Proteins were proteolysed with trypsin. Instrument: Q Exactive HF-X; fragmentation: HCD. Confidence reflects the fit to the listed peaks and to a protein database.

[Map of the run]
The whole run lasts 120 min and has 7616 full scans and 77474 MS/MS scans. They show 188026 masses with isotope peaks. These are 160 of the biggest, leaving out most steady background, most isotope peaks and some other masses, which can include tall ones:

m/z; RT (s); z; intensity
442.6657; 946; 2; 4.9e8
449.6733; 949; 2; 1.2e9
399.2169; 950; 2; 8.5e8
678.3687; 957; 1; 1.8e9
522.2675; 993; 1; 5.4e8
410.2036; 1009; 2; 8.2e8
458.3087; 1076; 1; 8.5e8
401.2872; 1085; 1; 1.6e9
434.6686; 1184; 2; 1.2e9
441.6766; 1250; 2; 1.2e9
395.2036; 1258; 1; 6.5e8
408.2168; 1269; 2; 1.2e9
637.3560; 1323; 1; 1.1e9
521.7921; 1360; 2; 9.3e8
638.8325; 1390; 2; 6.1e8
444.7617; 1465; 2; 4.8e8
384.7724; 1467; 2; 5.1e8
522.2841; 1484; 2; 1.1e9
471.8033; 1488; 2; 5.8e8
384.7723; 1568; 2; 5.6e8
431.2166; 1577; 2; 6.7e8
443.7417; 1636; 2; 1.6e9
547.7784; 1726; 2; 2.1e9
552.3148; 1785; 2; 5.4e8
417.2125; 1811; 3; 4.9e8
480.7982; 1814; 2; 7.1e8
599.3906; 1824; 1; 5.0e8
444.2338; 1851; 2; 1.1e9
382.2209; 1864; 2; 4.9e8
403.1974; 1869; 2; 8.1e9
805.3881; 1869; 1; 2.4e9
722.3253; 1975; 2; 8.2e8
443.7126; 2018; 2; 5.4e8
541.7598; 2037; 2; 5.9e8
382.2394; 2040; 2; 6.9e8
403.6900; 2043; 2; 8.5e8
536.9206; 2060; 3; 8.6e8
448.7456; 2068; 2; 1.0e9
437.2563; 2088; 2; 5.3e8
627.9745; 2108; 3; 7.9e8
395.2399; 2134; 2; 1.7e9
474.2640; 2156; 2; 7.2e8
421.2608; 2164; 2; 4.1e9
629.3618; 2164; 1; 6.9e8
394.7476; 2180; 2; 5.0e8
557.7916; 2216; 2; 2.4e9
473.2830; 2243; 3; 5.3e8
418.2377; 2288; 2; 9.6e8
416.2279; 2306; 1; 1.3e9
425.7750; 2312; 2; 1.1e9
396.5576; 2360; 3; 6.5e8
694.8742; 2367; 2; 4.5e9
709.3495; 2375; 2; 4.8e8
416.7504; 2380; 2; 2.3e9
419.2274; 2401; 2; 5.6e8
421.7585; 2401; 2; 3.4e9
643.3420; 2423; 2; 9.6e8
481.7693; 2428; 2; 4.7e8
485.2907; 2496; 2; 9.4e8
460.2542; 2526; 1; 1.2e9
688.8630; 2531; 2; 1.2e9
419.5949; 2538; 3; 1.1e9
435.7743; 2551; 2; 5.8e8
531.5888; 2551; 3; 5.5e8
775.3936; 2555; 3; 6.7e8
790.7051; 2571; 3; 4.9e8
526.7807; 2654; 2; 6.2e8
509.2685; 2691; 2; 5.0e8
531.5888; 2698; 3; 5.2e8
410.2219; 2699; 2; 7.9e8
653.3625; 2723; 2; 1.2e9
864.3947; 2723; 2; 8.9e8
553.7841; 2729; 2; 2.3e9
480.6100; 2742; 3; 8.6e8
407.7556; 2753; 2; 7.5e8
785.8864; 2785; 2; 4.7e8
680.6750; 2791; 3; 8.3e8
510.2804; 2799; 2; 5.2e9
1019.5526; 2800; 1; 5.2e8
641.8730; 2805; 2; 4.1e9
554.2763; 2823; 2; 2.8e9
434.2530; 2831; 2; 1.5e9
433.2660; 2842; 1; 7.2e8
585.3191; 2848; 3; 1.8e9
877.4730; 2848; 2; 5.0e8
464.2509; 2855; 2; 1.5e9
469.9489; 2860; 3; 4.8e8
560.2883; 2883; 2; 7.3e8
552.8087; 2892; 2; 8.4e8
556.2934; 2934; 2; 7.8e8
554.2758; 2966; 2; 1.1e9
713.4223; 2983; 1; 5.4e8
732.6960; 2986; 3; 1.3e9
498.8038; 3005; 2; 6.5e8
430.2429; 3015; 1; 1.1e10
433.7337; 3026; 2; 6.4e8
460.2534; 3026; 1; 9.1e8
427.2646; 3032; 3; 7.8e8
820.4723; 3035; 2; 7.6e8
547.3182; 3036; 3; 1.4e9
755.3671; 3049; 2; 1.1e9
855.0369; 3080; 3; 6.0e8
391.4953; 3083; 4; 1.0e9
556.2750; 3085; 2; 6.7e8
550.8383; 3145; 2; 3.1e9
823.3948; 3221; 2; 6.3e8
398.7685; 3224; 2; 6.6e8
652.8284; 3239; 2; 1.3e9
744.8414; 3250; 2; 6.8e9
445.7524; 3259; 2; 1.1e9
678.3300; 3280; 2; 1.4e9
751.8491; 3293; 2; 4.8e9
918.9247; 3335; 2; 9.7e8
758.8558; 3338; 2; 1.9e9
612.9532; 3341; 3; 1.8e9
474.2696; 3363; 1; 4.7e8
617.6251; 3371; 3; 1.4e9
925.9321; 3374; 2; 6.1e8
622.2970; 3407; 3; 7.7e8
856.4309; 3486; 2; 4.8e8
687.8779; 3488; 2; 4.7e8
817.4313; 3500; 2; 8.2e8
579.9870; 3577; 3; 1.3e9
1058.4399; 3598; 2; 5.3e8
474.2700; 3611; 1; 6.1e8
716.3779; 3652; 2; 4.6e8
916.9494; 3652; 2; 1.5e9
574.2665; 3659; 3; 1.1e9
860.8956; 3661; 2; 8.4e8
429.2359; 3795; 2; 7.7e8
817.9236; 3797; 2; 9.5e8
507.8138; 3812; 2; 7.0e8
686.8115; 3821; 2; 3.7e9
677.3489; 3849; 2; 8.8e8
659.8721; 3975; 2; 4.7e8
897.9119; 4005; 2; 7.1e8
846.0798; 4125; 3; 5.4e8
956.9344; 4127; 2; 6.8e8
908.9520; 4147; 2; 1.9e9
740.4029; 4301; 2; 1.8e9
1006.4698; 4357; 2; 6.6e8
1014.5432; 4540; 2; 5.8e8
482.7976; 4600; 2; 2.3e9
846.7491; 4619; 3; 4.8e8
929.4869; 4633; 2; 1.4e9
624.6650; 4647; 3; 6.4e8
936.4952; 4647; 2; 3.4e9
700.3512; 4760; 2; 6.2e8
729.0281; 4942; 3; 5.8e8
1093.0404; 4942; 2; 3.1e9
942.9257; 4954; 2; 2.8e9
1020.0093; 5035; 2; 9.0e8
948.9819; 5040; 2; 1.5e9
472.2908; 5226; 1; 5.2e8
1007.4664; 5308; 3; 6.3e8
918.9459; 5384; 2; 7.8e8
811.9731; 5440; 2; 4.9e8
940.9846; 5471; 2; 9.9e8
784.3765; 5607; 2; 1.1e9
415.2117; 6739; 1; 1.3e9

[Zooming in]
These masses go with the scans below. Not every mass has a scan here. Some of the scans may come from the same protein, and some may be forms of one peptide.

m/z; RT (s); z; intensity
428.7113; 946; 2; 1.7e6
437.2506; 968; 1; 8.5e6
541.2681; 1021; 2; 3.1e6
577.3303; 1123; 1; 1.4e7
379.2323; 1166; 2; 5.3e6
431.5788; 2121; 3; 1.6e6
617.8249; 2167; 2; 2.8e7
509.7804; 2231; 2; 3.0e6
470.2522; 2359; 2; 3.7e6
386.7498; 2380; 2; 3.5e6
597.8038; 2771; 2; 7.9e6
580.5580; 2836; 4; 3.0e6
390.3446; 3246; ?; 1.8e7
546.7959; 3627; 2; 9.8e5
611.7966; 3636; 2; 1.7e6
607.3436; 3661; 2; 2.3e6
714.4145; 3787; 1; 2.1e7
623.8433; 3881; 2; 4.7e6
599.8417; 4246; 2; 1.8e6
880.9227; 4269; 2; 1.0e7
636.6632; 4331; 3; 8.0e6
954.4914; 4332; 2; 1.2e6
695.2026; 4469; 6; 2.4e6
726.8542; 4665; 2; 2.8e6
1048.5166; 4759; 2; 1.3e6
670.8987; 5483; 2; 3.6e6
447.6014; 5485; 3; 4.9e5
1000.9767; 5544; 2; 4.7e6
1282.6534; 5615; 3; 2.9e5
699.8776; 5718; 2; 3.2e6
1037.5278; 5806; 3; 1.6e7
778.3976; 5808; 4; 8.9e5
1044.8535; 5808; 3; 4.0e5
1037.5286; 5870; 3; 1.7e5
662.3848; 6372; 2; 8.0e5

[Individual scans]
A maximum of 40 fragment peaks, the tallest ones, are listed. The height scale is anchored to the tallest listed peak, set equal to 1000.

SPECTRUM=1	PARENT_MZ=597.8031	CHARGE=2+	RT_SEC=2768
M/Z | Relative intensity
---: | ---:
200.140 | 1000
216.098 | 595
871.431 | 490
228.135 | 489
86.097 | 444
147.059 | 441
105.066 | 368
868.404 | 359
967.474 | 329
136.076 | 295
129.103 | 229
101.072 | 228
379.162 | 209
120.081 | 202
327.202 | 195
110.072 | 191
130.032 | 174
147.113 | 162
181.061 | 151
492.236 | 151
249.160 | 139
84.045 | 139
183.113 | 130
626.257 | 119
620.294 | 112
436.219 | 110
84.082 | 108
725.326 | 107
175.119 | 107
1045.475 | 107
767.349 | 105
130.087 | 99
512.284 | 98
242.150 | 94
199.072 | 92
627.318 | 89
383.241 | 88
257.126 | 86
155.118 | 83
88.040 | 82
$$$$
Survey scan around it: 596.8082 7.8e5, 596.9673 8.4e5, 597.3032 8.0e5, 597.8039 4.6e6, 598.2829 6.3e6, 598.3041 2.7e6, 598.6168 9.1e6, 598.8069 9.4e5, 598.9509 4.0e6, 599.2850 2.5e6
Plausible peptides:
#1 NLVTFQTDEK [99%]
Marked peaks: Imm-E-H2O 84.045, Imm-K-NH3 84.082, Imm-L/I 86.097, Imm-D 88.040, Imm-Q 101.072, Imm-F 120.081, y1-H2O 129.103, y1-NH3 130.087, y1 147.113, a2 200.140, b2 228.135, b3 327.202, y4 492.236, y5 620.294, y6 767.349, y7 868.404, y8 967.474

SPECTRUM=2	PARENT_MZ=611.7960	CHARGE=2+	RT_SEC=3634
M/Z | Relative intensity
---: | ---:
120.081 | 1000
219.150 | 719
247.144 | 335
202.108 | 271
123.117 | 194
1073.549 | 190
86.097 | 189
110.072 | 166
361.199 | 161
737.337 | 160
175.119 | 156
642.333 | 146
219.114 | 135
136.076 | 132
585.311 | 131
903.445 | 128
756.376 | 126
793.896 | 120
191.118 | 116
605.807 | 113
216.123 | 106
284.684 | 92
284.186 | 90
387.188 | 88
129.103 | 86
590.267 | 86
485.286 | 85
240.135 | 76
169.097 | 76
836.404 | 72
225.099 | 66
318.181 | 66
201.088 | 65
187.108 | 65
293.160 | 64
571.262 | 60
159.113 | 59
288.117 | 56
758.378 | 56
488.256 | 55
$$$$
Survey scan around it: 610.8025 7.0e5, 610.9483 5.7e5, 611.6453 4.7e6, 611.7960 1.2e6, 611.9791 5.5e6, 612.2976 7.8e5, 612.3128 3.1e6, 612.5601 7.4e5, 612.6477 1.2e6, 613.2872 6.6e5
Plausible peptides:
#1 VSAEVFGGDWR [99%]
Marked peaks: Imm-F 120.081, a2 159.113, b2-H2O 169.097, y1 175.119, b2 187.108, b3-H2O 240.135, internal SAE 288.117, y2 361.199, b4 387.188, y5 590.267, y6 737.337, y7 836.404
Further peaks fit a co-eluting peptide: VFAFASHGLFNGPANQR (3+, m/z 611.65): b2 247.144, b3 318.181, y4 488.256, y5 585.311, y6 642.333, y7 756.376, y8 903.445, y10 1073.549

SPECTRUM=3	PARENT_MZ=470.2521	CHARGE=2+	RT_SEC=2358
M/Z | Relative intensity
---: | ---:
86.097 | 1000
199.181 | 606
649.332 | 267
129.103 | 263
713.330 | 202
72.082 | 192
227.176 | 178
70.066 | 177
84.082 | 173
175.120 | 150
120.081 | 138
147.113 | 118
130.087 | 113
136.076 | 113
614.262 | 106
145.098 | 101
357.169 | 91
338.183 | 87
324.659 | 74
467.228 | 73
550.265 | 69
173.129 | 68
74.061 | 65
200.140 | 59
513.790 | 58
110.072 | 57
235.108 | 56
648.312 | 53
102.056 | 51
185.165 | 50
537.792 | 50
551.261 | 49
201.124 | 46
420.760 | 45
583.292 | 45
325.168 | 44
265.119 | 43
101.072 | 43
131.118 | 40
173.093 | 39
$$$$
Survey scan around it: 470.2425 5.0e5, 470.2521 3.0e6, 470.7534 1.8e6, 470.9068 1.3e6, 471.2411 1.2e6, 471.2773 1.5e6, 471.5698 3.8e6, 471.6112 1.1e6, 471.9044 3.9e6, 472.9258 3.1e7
Plausible peptides:
#1 LIVM(ox)EYR [99%]
Marked peaks: Imm-V 72.082, Imm-L/I 86.097, Imm-E 102.056, Imm-Y 136.076, y1 175.120, a2 199.181, b2 227.176, y5-CH4SO 2+ 325.168, y2 338.183, y5 2+ 357.169, y3 467.228, y4-CH4SO 550.265, y4 614.262, y5-CH4SO 649.332, y5 713.330

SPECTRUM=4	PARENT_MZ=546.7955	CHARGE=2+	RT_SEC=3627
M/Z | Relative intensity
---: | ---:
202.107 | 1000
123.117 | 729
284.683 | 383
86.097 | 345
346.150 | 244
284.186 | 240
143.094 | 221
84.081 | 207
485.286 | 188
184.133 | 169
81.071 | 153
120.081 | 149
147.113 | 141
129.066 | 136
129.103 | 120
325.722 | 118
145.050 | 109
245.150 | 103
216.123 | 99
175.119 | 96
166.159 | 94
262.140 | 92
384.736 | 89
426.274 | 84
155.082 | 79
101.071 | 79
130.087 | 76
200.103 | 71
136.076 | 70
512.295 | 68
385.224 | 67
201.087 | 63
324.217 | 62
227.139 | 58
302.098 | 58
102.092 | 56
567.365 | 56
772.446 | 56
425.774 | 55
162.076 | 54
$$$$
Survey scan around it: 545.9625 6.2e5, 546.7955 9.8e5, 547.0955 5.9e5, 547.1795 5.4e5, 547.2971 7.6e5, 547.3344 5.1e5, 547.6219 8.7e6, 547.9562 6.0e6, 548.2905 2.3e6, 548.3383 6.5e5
Plausible peptides:
#1 RLDWFLDK [90%]
Marked peaks: Imm-K-NH3 84.081, Imm-L/I 86.097, Imm-F 120.081, y1-H2O 129.103, y1-NH3 130.087, y1 147.113, y2 262.140, b3 385.224

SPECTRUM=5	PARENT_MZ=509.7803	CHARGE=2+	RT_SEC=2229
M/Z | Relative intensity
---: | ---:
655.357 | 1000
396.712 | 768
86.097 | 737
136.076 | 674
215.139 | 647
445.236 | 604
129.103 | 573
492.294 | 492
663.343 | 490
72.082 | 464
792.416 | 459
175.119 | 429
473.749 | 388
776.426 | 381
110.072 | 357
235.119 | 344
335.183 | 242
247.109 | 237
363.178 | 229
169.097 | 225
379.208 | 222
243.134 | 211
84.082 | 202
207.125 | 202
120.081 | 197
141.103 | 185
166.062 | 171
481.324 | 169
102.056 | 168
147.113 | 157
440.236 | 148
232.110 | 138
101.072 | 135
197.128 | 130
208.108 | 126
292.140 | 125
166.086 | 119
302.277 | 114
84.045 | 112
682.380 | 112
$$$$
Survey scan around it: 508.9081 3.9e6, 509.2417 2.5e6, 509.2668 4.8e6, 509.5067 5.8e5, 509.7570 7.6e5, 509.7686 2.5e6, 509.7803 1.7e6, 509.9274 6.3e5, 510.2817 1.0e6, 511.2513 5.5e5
Plausible peptides:
#1 EILGSSVASR [90%]
Marked peaks: Imm-V 72.082, Imm-E-H2O 84.045, Imm-L/I 86.097, a1 102.056, y1 175.119, a2 215.139, b2 243.134, y7 663.343, y8 776.426
Further peaks fit a co-eluting peptide: AGPHYLFGR (2+, m/z 509.27): b4 363.178, y3 379.208, y4 492.294, y5 655.357, y6 792.416

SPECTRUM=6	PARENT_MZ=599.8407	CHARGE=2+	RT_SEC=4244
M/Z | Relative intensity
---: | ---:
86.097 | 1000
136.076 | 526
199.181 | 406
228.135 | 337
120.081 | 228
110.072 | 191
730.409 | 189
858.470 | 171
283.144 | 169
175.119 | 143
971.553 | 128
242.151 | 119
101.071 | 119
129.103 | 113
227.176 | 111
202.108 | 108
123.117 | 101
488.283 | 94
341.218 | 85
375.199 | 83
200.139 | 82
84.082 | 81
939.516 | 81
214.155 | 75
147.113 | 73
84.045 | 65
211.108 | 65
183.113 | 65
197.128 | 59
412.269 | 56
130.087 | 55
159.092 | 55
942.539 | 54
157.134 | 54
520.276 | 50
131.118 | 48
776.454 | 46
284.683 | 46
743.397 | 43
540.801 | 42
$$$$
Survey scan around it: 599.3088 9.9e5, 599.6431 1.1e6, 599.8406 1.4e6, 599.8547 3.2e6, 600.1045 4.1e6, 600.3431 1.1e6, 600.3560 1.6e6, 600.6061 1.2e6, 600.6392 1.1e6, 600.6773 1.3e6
Plausible peptides:
#1 LNLQEIIAER [99%]
Marked peaks: Imm-E-H2O 84.045, Imm-L/I 86.097, Imm-Q 101.071, y1 175.119, internal II-CO 199.181, a2 200.139, b2-NH3 211.108, internal LQ-CO 214.155, internal II 227.176, b2 228.135, internal LQ 242.151, b3 341.218, y3 375.199, y4 488.283, y6 730.409, y7 858.470, y8 971.553

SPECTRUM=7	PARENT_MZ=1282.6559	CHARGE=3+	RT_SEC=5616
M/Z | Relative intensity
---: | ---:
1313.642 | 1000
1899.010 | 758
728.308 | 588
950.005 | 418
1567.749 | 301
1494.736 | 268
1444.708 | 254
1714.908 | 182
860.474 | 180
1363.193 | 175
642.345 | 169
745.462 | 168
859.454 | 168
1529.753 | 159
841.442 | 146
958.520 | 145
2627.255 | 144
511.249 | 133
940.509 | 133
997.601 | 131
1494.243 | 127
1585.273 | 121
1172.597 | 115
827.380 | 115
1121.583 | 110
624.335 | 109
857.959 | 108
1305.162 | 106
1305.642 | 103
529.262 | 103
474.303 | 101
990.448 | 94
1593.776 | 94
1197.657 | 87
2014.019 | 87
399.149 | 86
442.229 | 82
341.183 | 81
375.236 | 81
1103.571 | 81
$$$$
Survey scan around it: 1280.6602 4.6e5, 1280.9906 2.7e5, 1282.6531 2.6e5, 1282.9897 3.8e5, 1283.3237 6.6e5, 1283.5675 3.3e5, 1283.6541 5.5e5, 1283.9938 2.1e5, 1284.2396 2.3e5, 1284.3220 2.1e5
Plausible peptides:
#1 TGSITSIQAVYVPADDLTDPSPATTFSHLDATVVLSR [90%]
Marked peaks: b4-H2O 341.183, y3 375.236, internal PADD 399.149, b5-H2O 442.229, y4 474.303, b6-H2O 529.262, b7-H2O 642.345, y7 745.462, b9-H2O 841.442, y16 2+ 857.959, b9 859.454, y8 860.474, b10-H2O 940.509, y18 2+ 950.005, b10 958.520, b11-H2O 1103.571, b11 1121.583, y11 1197.657, y25-NH3 2+ 1305.162, y25 2+ 1313.642, y26 2+ 1363.193, y27 2+ 1444.708, y28 2+ 1494.243, y28 2+ M+1 1494.736, y29 2+ 1529.753, y30-NH3 2+ 1585.273, y30 2+ 1593.776, y16 1714.908, y18 1899.010, y19 2014.019

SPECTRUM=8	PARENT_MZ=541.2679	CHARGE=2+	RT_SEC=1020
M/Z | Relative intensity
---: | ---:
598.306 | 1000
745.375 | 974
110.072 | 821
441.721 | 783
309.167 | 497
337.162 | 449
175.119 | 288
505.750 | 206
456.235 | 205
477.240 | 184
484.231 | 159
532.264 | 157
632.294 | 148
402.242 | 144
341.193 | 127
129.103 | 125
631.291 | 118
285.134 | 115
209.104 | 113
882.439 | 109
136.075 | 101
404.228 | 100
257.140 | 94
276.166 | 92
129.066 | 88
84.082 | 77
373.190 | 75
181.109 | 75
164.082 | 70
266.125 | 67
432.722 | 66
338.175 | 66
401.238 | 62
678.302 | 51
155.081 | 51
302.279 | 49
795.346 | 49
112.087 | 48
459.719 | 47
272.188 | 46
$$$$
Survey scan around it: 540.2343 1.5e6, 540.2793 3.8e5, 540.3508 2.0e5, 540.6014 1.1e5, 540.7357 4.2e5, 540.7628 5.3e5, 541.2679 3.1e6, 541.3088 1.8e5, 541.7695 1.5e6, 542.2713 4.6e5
Plausible peptides:
#1 AGAHFGHQTR [99%]
Marked peaks: Imm-H 110.072, Imm-R-NH3 112.087, b2 129.066, y1 175.119, internal AH-CO 181.109, internal AH 209.104, internal HF-CO 257.140, internal HQ 266.125, y2 276.166, internal HF 285.134, a4 309.167, b4 337.162, y6 2+ 373.190, y3 404.228, y7 2+ 441.721, a5 456.235, y8 2+ 477.240, b5 484.231, y9 2+ 505.750, precursor-H2O 2+ 532.264, y5 598.306, y6 745.375, y7 882.439

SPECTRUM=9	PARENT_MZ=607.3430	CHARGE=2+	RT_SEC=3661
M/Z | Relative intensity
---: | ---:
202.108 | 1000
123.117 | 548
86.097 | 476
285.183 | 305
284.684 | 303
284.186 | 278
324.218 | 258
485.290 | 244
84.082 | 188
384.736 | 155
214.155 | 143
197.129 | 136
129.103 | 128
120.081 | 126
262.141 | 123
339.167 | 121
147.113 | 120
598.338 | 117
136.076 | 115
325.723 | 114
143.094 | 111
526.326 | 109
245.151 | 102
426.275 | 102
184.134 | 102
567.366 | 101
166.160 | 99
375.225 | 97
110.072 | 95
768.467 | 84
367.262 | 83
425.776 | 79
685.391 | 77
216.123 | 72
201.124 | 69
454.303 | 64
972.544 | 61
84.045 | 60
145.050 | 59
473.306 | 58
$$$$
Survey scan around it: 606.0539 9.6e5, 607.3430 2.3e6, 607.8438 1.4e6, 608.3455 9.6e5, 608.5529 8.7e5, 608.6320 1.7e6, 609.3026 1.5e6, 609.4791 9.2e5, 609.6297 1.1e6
Plausible peptides:
#1 QLNADLAIIDK [90%]
Marked peaks: Imm-Q-NH3 84.045, Imm-K-NH3 84.082, Imm-L/I 86.097, y1-H2O 129.103, y1 147.113, a2 214.155, y2 262.141, b3-NH3 339.167, y3 375.225, precursor-H2O 2+ 598.338, y9 972.544

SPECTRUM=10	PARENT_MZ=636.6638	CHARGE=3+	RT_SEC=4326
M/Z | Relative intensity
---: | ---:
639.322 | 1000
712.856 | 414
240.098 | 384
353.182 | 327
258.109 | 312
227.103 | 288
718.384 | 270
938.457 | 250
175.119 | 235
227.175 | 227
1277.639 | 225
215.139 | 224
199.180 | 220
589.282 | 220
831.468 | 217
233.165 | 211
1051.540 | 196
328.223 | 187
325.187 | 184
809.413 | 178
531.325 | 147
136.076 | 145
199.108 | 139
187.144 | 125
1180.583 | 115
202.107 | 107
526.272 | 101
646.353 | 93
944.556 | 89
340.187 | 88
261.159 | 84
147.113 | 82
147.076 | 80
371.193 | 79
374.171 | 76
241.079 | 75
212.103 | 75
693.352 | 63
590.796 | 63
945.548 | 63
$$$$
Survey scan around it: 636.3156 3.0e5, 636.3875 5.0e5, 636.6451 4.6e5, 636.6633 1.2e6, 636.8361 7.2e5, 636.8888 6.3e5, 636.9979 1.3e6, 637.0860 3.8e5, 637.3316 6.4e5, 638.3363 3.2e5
Plausible peptides:
#1 EQIIFPELEYDKIDR [99%]
Marked peaks: Imm-Y 136.076, y1 175.119, internal PE-CO 199.108, internal II-CO 199.180, internal PE 227.103, internal II 227.175, internal IF-CO 233.165, b2-H2O 240.098, b2-NH3 241.079, b2 258.109, internal IF 261.159, internal PEL 340.187, b3-H2O 353.182, b3 371.193, internal FPE 374.171, y8 2+ 526.272, y4 531.325, y9 2+ 590.796, y10 2+ 639.322, y5 646.353, y11 2+ 712.856, y6 809.413, y7 938.457, y8 1051.540, y9 1180.583, y10 1277.639
Further peaks fit a co-eluting peptide: TLLILGGTGTLGR (2+, m/z 636.39): b2 215.139, b3 328.223, y8 718.384, y9 831.468, y10 944.556

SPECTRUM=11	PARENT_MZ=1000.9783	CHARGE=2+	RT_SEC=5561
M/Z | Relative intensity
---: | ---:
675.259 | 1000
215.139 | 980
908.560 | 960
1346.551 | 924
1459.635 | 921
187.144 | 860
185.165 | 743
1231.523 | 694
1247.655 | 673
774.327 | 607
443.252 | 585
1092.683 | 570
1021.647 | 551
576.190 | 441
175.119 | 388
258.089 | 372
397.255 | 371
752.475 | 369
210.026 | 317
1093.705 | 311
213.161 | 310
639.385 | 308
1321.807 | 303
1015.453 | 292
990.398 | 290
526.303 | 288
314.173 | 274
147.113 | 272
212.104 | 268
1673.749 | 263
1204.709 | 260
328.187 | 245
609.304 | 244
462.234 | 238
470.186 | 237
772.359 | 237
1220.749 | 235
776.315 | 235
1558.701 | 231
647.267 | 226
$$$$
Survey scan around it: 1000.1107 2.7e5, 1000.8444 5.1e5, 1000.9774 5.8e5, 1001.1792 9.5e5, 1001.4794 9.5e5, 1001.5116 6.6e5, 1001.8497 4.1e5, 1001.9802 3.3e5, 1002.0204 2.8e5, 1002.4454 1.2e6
Plausible peptides:
#1 TLLDVLDSENEYFEASR [99%]
Marked peaks: y1 175.119, a2 187.144, b2 215.139, internal LDV 328.187, b4 443.252, y4 462.234, y5 609.304, y6 772.359, y8 1015.453, y10 1231.523, y11 1346.551, y12 1459.635, y13 1558.701, y14 1673.749

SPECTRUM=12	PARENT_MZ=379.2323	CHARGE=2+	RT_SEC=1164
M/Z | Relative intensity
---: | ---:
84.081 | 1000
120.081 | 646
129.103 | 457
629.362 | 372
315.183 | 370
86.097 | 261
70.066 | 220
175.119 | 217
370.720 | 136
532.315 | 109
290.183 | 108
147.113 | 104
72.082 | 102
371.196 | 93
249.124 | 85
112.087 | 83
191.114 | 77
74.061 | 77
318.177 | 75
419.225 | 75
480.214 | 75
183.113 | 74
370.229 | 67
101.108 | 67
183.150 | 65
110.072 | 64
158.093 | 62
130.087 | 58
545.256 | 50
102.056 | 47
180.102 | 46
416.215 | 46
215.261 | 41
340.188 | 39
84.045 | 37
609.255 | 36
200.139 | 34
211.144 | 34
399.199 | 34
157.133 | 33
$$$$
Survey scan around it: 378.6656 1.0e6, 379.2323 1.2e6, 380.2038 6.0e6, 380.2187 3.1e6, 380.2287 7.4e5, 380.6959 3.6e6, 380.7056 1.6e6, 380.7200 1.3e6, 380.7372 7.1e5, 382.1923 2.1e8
Plausible peptides:
#1 KAEKPGK [25%]
#2 KAPEKGK [15%]
Another sequence also explains some of the peaks.
Marked peaks, assuming the first: Imm-P 70.066, Imm-E-H2O 84.045, Imm-K-NH3 84.081, a1 101.108, Imm-E 102.056, y1-H2O 129.103, y1-NH3 130.087, y1 147.113, b2-NH3 183.113, b2 200.139, y6 2+ 315.183, precursor-H2O 2+ 370.229, precursor-NH3 2+ 370.720, y6 629.362

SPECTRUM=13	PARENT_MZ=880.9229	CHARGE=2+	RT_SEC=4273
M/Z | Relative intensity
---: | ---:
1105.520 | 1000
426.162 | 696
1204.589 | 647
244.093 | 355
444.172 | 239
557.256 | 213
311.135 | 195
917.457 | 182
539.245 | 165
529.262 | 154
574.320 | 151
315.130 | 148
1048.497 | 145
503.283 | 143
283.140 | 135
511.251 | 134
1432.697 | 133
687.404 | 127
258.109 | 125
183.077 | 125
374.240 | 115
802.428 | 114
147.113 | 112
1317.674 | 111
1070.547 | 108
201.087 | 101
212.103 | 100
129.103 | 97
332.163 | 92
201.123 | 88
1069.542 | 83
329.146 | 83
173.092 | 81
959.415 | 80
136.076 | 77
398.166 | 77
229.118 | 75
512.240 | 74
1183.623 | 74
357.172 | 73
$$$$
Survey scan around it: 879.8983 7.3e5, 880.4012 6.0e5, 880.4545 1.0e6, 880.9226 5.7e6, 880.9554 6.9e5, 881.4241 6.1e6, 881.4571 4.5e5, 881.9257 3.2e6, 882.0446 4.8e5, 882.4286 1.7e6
Plausible peptides:
#1 EAGADIVGMDDLAEQVK [99%]
Marked peaks: y1-H2O 129.103, y1 147.113, a2 173.092, b2-H2O 183.077, b2 201.087, internal DI-CO 201.123, internal DI 229.118, internal GAD 244.093, b3 258.109, b4-H2O 311.135, internal AGAD 315.130, b4 329.146, y3 374.240, b5-H2O 426.162, b5 444.172, y4 503.283, a6 529.262, b6-H2O 539.245, b6 557.256, y5 574.320, y6 687.404, y7 802.428, y8 917.457, b10 959.415, y9 1048.497, y10 1105.520, y11 1204.589, y12 1317.674, y13 1432.697

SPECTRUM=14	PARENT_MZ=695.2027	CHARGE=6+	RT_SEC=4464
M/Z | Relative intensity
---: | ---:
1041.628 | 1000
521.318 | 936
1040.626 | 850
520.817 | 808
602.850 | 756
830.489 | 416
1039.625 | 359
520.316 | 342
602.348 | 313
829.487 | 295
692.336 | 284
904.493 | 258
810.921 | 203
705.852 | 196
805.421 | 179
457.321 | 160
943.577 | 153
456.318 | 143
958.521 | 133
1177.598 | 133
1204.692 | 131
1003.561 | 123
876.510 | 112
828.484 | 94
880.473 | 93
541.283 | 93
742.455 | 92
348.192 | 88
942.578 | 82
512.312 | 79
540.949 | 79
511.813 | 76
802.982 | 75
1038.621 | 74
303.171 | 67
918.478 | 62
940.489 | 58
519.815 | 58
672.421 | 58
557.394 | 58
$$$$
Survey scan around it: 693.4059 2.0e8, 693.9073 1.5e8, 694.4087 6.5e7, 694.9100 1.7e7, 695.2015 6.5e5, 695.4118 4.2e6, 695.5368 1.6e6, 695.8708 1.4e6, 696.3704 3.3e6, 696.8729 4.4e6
Plausible peptides:
#1 DTLLLELKRTPPAGVFYQGWSATPIANGSLGHDIHHPR with an M+1 precursor [60%]
Marked peaks: y15 3+ 540.949, y9 2+ 541.283, y13 2+ 705.852, b15 2+ 802.982, y15 2+ 810.921, b16 2+ 876.510, y18 2+ 940.489

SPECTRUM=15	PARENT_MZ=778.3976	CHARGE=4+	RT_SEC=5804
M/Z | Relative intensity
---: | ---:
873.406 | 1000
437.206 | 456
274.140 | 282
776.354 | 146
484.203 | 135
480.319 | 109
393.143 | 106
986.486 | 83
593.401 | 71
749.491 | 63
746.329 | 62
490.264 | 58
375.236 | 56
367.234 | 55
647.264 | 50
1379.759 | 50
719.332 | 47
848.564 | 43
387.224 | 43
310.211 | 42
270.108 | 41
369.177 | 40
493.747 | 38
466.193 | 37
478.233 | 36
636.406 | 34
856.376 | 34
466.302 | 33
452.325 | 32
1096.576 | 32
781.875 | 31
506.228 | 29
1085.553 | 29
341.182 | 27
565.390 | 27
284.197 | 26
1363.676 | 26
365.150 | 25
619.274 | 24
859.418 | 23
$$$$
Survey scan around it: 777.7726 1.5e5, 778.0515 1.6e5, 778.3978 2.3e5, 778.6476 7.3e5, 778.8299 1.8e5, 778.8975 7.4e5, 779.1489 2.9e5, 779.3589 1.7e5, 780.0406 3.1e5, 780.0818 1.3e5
Plausible peptides:
#1 LGIPVIGVVDTNSNPDGVDYVIPGNDDSIR [90%]
Marked peaks: internal PDG 270.108, b3 284.197, internal IPV 310.211, internal GIPV 367.234, internal PDGV 369.177, y3 375.236, y8 2+ 437.206, a5 452.325, internal PVIGV 466.302, b5 480.319, internal PDGVD 484.203, y4 490.264, y9 2+ 493.747, b6 593.401, internal PDGVDY 647.264, y6 719.332, b8 749.491, y7 776.354, b9 848.564, y8-NH3 856.376, y8 873.406, y9 986.486, y10 1085.553, b14 1379.759

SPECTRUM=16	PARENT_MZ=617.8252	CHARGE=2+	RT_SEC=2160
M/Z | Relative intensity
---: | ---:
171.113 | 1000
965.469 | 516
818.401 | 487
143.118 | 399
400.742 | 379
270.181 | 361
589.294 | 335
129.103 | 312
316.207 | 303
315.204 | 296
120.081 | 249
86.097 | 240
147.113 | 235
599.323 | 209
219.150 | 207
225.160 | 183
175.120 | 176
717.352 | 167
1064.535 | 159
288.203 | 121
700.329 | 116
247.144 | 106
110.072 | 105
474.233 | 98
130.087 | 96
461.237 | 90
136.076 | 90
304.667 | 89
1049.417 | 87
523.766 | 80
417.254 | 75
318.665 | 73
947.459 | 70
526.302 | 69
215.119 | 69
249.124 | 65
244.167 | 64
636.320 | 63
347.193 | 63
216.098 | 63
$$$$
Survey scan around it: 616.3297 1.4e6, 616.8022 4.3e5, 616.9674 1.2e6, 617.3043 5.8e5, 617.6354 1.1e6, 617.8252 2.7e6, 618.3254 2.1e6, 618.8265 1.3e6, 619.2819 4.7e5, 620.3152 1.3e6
Plausible peptides:
#1 VAVFTQGANAEK [99%]
Marked peaks: Imm-F 120.081, y1-H2O 129.103, y1-NH3 130.087, a2 143.118, y1 147.113, b2 171.113, internal VF-CO 219.150, internal VF 247.144, internal FT 249.124, b3 270.181, y3 347.193, b4 417.254, y4 461.237, y9-H2O 2+ 474.233, y10-H2O 2+ 523.766, y6 589.294, y7-NH3 700.329, y7 717.352, y8 818.401, y9-H2O 947.459, y9 965.469, y10 1064.535

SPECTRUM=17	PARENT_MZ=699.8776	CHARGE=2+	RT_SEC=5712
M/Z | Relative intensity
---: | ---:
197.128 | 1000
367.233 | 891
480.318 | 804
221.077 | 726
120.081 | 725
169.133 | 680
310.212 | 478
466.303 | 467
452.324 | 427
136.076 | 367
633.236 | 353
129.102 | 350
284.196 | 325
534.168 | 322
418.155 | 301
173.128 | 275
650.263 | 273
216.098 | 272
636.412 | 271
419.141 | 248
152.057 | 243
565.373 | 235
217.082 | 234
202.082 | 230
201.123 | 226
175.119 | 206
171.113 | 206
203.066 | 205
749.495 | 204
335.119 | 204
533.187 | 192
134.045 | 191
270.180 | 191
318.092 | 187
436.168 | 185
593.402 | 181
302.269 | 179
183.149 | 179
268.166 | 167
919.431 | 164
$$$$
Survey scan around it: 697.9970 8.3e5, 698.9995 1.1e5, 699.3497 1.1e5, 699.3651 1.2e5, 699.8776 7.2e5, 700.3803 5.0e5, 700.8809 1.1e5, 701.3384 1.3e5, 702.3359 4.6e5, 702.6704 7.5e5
Plausible peptides:
#1 LGIPVIGVVDTNSD [99%]
Marked peaks: y1 134.045, b2 171.113, y2-H2O 203.066, y2 221.077, internal GIP 268.166, internal VIG 270.180, b3 284.196, internal IPV 310.212, y3-NH3 318.092, y3 335.119, internal GIPV 367.233, y4-H2O 418.155, y4-NH3 419.141, y4 436.168, a5 452.324, internal PVIGV 466.303, b5 480.318, y5-H2O 533.187, y5-NH3 534.168, internal PVIGVV 565.373, b6 593.402, y6-NH3 633.236, y6 650.263, b8 749.495, y9 919.431

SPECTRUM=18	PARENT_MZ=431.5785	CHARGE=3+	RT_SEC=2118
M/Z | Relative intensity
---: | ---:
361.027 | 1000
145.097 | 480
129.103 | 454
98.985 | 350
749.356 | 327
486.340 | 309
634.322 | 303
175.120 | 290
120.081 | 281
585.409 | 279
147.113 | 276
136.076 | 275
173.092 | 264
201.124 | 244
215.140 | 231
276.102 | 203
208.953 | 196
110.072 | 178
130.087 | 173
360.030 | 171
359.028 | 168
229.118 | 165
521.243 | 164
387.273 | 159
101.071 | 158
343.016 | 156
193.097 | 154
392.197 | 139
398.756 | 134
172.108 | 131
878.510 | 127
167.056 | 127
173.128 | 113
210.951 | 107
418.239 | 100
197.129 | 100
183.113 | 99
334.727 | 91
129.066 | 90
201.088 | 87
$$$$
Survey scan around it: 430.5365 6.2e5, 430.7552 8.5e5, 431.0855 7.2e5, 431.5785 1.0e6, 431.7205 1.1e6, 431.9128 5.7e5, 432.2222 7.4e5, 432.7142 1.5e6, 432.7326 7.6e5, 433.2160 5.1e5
Plausible peptides:
#1 TAEIAQQYLKK [80%]
#2 TLDKGLKEFNK [5%]
Another sequence also explains some of the peaks.
Marked peaks, assuming the first: Imm-Q 101.071, y1-H2O 129.103, y1-NH3 130.087, Imm-Y 136.076, a2 145.097, y1 147.113, b2 173.092, y7 878.510
Further peaks fit a co-eluting peptide: AGM(ox)VVVIR (2+, m/z 430.76): b2 129.066, y1 175.120, b3 276.102, y3 387.273, y4 486.340, y5 585.409

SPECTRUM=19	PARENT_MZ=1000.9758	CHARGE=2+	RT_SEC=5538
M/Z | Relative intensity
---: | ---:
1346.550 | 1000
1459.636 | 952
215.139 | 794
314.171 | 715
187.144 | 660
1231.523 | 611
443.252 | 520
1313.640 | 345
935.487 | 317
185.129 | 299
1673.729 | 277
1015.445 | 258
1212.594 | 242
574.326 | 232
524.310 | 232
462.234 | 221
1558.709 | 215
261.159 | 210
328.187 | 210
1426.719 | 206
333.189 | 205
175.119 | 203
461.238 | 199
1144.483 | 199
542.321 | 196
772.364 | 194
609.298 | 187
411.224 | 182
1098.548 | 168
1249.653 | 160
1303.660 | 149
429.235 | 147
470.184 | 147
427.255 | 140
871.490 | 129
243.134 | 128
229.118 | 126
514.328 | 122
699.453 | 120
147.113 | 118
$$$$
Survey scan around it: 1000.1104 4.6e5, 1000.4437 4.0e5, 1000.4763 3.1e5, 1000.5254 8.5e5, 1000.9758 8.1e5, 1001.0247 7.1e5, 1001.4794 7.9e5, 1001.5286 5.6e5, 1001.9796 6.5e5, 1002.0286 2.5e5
Same precursor as scan 11 and at about the same time. Shared peaks include scan 11's y5, y6, y8, y10, y11, y12, y13 and y14.
Plausible peptides:
#1 TLLDVLDSENEYFEASR [99%]
Marked peaks: y1 175.119, a2 187.144, b2 215.139, internal LD 229.118, internal LDV 328.187, y3 333.189, b4 443.252, y4 462.234, a5 514.328, b5-H2O 524.310, b5 542.321, y5 609.298, y6 772.364, y8 1015.445, y9 1144.483, y10 1231.523, y11 1346.550, y12 1459.636, y13 1558.709, y14 1673.729
Further peaks fit a co-eluting peptide: IAELFLTNYGESLM(ox)AALK (2+, m/z 1000.52): y1 147.113, b2 185.129, b3 314.171, b4 427.255, b5 574.326, y9 935.487, y10 1098.548, y11 1212.594, y12 1313.640, y13 1426.719

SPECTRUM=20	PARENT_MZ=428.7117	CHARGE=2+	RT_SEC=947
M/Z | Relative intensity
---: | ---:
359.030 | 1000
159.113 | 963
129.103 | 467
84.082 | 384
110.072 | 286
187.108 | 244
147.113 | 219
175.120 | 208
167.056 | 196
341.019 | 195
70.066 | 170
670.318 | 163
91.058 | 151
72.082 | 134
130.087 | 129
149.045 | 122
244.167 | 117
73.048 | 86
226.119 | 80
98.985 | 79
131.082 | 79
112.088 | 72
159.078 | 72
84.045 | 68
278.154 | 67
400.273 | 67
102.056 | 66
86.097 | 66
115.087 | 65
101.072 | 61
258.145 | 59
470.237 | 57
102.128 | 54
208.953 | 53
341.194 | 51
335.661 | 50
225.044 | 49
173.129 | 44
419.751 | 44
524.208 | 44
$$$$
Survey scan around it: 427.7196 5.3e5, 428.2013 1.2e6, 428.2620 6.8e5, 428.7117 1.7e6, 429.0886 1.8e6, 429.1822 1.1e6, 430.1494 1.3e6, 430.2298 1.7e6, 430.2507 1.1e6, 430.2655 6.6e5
Plausible peptides:
#1 SINHEEK [50%]
Marked peaks: Imm-E-H2O 84.045, Imm-K-NH3 84.082, Imm-L/I 86.097, Imm-E 102.056, Imm-H 110.072, y1-H2O 129.103, y1-NH3 130.087, y1 147.113, a2 173.129, y2-H2O 258.145

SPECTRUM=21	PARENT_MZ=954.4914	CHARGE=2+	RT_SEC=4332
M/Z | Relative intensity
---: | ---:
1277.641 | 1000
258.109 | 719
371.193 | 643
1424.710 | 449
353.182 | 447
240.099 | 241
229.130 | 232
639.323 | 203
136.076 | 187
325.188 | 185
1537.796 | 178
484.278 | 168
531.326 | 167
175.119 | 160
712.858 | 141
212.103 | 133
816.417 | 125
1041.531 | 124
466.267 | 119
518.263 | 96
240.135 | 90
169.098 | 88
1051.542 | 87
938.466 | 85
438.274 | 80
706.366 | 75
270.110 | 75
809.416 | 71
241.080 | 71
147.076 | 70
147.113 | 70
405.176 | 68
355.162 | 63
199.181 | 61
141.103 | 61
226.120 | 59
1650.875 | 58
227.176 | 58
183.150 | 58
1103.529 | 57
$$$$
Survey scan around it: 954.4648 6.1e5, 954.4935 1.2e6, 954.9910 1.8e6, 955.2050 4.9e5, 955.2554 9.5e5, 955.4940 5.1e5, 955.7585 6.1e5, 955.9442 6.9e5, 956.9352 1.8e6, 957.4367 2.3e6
The same neutral mass as scan 10, in a different charge state and at about the same time. The peaks in common include that scan's y1, y4, y6, y7, y8, y10, y10 2+ and y11 2+.
Plausible peptides:
#1 EQIIFPELEYDKIDR [99%]
Marked peaks: Imm-Y 136.076, y1 175.119, internal II-CO 199.181, internal II 227.176, b2-H2O 240.099, b2-NH3 241.080, b2 258.109, b3-H2O 353.182, b3 371.193, b4-H2O 466.267, b4 484.278, y4 531.326, y10 2+ 639.323, y11 2+ 712.858, y6 809.416, y7 938.466, y8 1051.542, y10 1277.641, y11 1424.710, y12 1537.796, y13 1650.875

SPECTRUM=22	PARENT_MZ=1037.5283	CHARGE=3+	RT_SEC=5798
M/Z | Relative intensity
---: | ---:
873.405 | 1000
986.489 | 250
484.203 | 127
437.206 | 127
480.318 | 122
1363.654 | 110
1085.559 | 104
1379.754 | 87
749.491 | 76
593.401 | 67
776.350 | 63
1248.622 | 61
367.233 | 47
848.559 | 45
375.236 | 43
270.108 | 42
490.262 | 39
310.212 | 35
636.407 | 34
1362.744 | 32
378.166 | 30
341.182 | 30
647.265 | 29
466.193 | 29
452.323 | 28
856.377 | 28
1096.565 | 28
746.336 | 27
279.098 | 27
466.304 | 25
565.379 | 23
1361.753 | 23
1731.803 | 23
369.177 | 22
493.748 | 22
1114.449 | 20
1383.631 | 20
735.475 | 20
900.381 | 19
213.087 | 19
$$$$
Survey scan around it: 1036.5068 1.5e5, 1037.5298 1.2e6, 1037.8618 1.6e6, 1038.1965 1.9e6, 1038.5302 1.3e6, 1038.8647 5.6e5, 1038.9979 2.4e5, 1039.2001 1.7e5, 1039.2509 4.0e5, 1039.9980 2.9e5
Same neutral mass as scan 15, in a different charge state and at about the same time. Recurring here: scan 15's y3, y4, y7, y8, y8 2+, y9, y9 2+ and y10.
Plausible peptides:
#1 LGIPVIGVVDTNSNPDGVDYVIPGNDDSIR [90%]
Marked peaks: internal PD 213.087, internal PDG 270.108, internal DY 279.098, internal IPV 310.212, internal GIPV 367.233, internal PDGV 369.177, y3 375.236, internal VDY 378.166, y8 2+ 437.206, a5 452.323, internal PVIGV 466.304, b5 480.318, internal PDGVD 484.203, y4 490.262, y9 2+ 493.748, b6 593.401, internal PDGVDY 647.265, b8 749.491, y7 776.350, b9 848.559, y8-NH3 856.377, y8 873.405, y9 986.489, y10 1085.559, y11 1248.622, b14-H2O 1361.753, b14-H2O M+1 1362.744, y12 1363.654, b14 1379.754, y16 1731.803

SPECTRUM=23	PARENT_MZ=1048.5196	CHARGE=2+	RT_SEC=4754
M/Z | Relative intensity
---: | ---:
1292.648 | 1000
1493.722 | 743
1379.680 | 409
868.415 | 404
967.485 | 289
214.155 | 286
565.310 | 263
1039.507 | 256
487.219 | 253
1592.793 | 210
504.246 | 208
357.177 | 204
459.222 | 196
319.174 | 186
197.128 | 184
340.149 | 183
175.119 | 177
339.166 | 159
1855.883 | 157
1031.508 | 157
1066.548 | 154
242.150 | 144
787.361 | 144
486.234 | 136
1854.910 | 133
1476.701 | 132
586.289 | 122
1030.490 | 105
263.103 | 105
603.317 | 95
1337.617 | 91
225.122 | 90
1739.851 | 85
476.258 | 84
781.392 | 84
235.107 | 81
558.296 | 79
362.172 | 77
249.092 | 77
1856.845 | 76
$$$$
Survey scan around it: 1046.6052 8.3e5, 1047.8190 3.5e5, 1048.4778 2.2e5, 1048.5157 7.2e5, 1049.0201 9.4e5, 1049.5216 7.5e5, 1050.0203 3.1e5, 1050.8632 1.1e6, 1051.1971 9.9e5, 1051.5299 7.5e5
Plausible peptides:
#1 QIDFVNSPEVVSTDFVGSR [99%]
Marked peaks: y1 175.119, a2 214.155, b2-NH3 225.122, internal DF-CO 235.107, b2 242.150, internal DF 263.103, y3 319.174, b3-H2O 339.166, b3-NH3 340.149, b3 357.177, internal DFV 362.172, b4-H2O 486.234, b4-NH3 487.219, b4 504.246, y5 565.310, b5-NH3 586.289, b5 603.317, y7 781.392, b7-NH3 787.361, y8 868.415, y9 967.485, b9 1030.490, precursor-H2O 2+ 1039.507, y10 1066.548, y12 1292.648, y13 1379.680, y14-NH3 1476.701, y14 1493.722, y15 1592.793, y16 1739.851

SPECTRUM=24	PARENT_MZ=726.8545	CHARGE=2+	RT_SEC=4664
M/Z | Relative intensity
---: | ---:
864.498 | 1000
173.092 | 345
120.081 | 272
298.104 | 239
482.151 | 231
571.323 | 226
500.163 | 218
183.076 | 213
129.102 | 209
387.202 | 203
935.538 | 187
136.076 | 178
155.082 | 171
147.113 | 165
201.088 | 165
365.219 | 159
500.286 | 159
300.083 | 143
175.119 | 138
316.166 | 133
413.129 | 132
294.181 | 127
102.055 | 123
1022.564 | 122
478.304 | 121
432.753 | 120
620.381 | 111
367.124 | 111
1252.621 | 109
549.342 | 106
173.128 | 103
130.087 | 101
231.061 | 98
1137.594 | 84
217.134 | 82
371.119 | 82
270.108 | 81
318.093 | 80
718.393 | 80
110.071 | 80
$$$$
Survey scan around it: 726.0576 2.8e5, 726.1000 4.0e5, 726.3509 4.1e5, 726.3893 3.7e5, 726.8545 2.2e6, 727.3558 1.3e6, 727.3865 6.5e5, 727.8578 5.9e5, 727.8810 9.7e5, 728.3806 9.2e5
Plausible peptides:
#1 EADDSAPFAALAFK [99%]
Marked peaks: a1 102.055, Imm-F 120.081, y1-H2O 129.102, y1-NH3 130.087, y1 147.113, a2 173.092, b2-H2O 183.076, b2 201.088, internal DD 231.061, y2 294.181, b3-H2O 298.104, internal DDS-H2O 300.083, internal APF 316.166, internal DDS 318.093, y3 365.219, internal APFA 387.202, b4-H2O 413.129, y8 2+ 432.753, y4 478.304, b5-H2O 500.163, internal PFAAL 500.286, y5 549.342, internal PFAALA 571.323, y6 620.381, y8 864.498, y9 935.538, y10 1022.564, y11 1137.594, y12 1252.621

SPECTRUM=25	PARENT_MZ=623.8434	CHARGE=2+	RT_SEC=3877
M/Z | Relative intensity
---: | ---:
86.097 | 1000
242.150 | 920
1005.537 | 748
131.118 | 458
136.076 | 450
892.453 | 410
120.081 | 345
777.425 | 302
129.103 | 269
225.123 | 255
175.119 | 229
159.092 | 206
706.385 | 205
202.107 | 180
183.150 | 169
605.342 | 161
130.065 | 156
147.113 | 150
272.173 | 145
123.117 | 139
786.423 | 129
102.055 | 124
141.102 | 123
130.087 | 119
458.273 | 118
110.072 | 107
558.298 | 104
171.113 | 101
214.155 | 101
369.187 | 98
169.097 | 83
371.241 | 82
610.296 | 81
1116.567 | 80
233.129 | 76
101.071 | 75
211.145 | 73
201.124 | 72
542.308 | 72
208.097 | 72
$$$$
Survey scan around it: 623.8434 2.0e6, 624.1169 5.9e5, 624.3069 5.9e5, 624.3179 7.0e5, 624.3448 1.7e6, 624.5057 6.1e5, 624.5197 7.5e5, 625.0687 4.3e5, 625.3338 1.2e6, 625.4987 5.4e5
Plausible peptides:
#1 LQLDATFSPVR [99%]
Marked peaks: Imm-L/I 86.097, Imm-Q 101.071, Imm-F 120.081, y1 175.119, a2 214.155, b2-NH3 225.123, b2 242.150, y3 371.241, y4 458.273, y10-H2O 2+ 558.298, y5 605.342, y6 706.385, y7 777.425, y8 892.453, y9 1005.537, y10-NH3 1116.567

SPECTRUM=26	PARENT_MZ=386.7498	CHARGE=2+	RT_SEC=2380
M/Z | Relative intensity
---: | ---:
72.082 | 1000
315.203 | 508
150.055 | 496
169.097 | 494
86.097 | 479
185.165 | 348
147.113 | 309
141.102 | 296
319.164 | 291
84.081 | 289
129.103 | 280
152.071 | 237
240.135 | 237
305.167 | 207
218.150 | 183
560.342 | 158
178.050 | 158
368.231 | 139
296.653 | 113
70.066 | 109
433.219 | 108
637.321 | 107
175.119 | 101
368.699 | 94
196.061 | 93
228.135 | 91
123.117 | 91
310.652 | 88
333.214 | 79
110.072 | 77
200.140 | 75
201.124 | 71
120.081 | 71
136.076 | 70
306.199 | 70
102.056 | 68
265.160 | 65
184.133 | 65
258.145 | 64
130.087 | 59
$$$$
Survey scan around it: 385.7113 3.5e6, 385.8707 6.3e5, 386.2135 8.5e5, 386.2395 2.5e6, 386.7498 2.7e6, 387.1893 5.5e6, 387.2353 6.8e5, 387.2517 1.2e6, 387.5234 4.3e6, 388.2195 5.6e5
Plausible peptides:
#1 VINLSVK [45%]
Marked peaks: Imm-V 72.082, Imm-K-NH3 84.081, Imm-L/I 86.097, y1-H2O 129.103, y1-NH3 130.087, y1 147.113, a2 185.165, y3-H2O 315.203, y3 333.214, y5 560.342

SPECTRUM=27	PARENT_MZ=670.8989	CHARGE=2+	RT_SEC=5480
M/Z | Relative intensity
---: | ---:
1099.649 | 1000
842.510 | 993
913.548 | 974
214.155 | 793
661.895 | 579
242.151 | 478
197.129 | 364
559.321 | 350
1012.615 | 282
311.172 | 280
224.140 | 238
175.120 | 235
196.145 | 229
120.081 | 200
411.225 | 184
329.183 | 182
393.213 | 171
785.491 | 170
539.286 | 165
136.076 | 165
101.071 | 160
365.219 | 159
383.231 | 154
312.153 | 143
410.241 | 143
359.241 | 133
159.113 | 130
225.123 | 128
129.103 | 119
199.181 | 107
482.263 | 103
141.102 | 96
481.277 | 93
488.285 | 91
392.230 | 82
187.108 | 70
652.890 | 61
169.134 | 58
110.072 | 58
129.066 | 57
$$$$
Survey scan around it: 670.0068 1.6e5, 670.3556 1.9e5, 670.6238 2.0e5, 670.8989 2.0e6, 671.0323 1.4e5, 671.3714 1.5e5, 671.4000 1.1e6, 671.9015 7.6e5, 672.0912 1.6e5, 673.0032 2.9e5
Plausible peptides:
#1 QLSVAGLIAEAIR [99%]
Marked peaks: a1 101.071, internal AG 129.066, internal SV-CO 159.113, y1 175.120, internal SV 187.108, a2 214.155, b2-H2O 224.140, b2-NH3 225.123, b2 242.151, b3-H2O 311.172, b3-NH3 312.153, b3 329.183, y3 359.241, b4-H2O 410.241, b4-NH3 411.225, b5-H2O 481.277, b5-NH3 482.263, y4 488.285, b6-NH3 539.286, y5 559.321, precursor-H2O 2+ 661.895, y7 785.491, y8 842.510, y9 913.548, y10 1012.615, y11 1099.649

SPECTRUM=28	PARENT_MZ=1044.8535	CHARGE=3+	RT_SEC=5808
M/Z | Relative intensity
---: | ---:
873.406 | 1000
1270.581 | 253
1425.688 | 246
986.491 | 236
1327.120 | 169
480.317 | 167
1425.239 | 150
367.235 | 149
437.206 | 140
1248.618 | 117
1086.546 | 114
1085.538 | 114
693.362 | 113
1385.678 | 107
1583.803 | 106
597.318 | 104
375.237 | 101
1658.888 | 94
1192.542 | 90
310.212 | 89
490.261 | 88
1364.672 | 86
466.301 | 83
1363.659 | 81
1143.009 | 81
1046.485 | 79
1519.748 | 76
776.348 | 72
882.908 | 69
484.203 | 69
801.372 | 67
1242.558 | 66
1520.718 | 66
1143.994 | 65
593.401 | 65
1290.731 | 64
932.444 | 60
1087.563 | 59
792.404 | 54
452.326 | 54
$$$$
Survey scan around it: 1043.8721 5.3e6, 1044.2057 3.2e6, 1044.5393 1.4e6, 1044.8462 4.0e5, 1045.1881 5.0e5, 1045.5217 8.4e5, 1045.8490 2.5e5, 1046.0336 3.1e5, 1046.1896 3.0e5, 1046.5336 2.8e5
Plausible peptides:
#1 LGIPVIGVVDTNSNPDGVDYVIPGNDDSIR, carrying a sodium ion in place of a proton (+21.982 Da) at an undetermined site [40%]
Marked peaks: internal IPV 310.212, internal GIPV 367.235, y3 375.237, y8 2+ 437.206, a5 452.326, internal PVIGV 466.301, b5 480.317, internal PDGVD 484.203, y4 490.261, b6 593.401, y7 776.348, y8 873.406, y9 986.491, y21 2+ 1143.009, y22 2+ 1192.542, y11 1248.618, y24 2+ 1270.581, y25 2+ 1327.120, y12 1363.659, y12 M+1 1364.672, y14 1519.748

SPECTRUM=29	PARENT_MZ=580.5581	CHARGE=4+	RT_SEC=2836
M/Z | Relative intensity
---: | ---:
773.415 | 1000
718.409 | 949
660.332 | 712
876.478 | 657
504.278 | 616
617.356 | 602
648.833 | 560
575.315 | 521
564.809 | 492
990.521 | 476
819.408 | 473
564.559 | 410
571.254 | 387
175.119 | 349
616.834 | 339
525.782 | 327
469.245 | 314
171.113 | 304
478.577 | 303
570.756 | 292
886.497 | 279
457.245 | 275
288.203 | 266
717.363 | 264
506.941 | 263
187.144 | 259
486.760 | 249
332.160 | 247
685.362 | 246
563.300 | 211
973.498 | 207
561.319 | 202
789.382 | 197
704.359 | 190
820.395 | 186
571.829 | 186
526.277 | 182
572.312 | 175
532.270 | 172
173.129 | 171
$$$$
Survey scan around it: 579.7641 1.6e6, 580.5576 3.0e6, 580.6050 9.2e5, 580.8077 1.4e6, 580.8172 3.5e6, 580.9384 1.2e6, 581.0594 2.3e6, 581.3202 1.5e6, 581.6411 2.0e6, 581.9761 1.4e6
Plausible peptides:
#1 RRPQANQAQVM(ox)HIIGEIEGR [90%]
Marked peaks: y1 175.119, y4-NH3 457.245, b12 3+ 478.577, b9 2+ 525.782, precursor-CH4SO 4+ 564.559, precursor-CH4SO 4+ M+1 564.809, b10 2+ 575.315, b11 2+ 648.833, y6 660.332, b12 2+ 717.363, y7 773.415, y8 886.497

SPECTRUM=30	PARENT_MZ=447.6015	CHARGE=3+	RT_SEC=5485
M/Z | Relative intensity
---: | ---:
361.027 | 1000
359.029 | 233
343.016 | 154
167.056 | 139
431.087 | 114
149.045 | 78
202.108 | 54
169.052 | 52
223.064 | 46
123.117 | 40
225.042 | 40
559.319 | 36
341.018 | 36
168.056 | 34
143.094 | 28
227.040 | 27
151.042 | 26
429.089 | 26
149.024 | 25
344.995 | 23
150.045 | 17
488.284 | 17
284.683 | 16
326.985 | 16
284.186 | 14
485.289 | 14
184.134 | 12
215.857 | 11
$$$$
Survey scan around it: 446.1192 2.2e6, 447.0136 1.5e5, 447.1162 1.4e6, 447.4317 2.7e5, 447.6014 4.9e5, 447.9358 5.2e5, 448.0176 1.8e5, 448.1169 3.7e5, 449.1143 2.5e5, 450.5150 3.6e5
Plausible peptides:
#1 QLSVAGLIAEAIR [60%]
Marked peaks: y4 488.284, y5 559.319

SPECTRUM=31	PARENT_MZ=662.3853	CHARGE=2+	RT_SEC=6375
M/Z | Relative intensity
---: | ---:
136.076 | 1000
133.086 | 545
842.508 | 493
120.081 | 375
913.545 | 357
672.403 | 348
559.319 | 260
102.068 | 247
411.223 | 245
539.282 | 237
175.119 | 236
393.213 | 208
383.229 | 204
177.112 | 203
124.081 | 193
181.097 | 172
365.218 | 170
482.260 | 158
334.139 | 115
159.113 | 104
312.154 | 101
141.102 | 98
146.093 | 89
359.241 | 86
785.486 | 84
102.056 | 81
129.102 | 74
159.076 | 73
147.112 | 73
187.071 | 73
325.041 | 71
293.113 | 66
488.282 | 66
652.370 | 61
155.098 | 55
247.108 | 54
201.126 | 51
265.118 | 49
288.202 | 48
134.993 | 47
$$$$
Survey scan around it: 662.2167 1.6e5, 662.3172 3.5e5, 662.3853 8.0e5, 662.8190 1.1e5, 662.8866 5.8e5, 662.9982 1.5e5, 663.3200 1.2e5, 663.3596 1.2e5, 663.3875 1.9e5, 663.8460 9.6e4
Compared with scan 27, the neutral mass is about 17.03 Da lighter. Recurring here: that scan's y1, y3, y4, y5, y7, y8 and y9. Shifted by that mass: scan 27's b3 to 312.154.
Plausible peptides:
#1 (pyro)-QLSVAGLIAEAIR [99%]
Marked peaks: Imm-E 102.056, y1 175.119, y2 288.202, b3 312.154, y3 359.241, a4 383.229, b4-H2O 393.213, b4 411.223, b5 482.260, y4 488.282, b6 539.282, y5 559.319, b7 652.370, y6 672.403, y7 785.486, y8 842.508, y9 913.545

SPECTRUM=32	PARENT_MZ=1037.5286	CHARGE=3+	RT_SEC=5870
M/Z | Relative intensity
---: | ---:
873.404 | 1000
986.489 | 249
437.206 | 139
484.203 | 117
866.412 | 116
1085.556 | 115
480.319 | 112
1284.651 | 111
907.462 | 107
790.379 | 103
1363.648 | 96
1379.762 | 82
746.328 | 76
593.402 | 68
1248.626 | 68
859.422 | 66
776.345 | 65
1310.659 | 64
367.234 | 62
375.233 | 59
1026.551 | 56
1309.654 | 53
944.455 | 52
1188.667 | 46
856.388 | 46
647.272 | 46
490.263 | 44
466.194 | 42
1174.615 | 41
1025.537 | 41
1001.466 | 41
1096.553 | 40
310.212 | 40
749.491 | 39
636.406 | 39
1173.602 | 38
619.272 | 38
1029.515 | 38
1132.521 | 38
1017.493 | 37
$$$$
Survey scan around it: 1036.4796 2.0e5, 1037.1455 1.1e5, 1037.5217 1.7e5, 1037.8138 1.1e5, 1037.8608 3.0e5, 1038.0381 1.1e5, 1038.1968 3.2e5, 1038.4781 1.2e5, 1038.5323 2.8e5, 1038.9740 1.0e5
The same precursor as scan 22. Recurring here: scan 22's y4, y7, y8, y8 2+, y9, y10, y11 and y12.
Plausible peptides:
#1 LGIPVIGVVDTNSNPDGVDYVIPGNDDSIR [90%]
Marked peaks: internal IPV 310.212, internal GIPV 367.234, y3 375.233, y8 2+ 437.206, b5 480.319, internal PDGVD 484.203, y4 490.263, b6 593.402, b8 749.491, y7 776.345, y8-NH3 856.388, y16 2+ 866.412, y8 873.404, y9 986.489, y10 1085.556, y11 1248.626, y12 1363.648, b14 1379.762

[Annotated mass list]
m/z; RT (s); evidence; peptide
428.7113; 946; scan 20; SINHEEK (only a guess)
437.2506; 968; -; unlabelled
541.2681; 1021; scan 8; AGAHFGHQTR
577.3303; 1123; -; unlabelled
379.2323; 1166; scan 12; KAEKPGK (only a guess)
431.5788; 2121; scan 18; TAEIAQQYLKK (uncertain)
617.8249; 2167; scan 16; VAVFTQGANAEK
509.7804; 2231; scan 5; EILGSSVASR
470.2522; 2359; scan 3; LIVM(ox)EYR
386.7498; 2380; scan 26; VINLSVK (only a guess)
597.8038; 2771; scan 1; NLVTFQTDEK
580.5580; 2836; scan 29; RRPQANQAQVM(ox)HIIGEIEGR
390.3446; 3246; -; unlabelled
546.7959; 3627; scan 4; RLDWFLDK
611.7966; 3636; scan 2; VSAEVFGGDWR
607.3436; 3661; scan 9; QLNADLAIIDK
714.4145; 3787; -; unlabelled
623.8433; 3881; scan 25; LQLDATFSPVR
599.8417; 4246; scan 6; LNLQEIIAER
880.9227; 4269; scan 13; EAGADIVGMDDLAEQVK
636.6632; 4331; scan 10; EQIIFPELEYDKIDR
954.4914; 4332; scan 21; EQIIFPELEYDKIDR
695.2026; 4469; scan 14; DTLLLELKRTPPAGVFYQGWSATPIANGSLGHDIHHPR with an M+1 precursor (uncertain)
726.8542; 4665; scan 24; EADDSAPFAALAFK
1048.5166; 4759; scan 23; QIDFVNSPEVVSTDFVGSR
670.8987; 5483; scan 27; QLSVAGLIAEAIR
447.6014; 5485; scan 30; QLSVAGLIAEAIR (uncertain)
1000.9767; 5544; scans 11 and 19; TLLDVLDSENEYFEASR
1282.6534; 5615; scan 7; TGSITSIQAVYVPADDLTDPSPATTFSHLDATVVLSR
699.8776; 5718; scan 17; LGIPVIGVVDTNSD
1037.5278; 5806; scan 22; LGIPVIGVVDTNSNPDGVDYVIPGNDDSIR
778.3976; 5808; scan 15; LGIPVIGVVDTNSNPDGVDYVIPGNDDSIR
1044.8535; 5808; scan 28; LGIPVIGVVDTNSNPDGVDYVIPGNDDSIR, carrying a sodium ion in place of a proton (+21.982 Da) at an undetermined site (only a guess)
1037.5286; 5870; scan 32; LGIPVIGVVDTNSNPDGVDYVIPGNDDSIR
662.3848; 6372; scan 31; (pyro)-QLSVAGLIAEAIR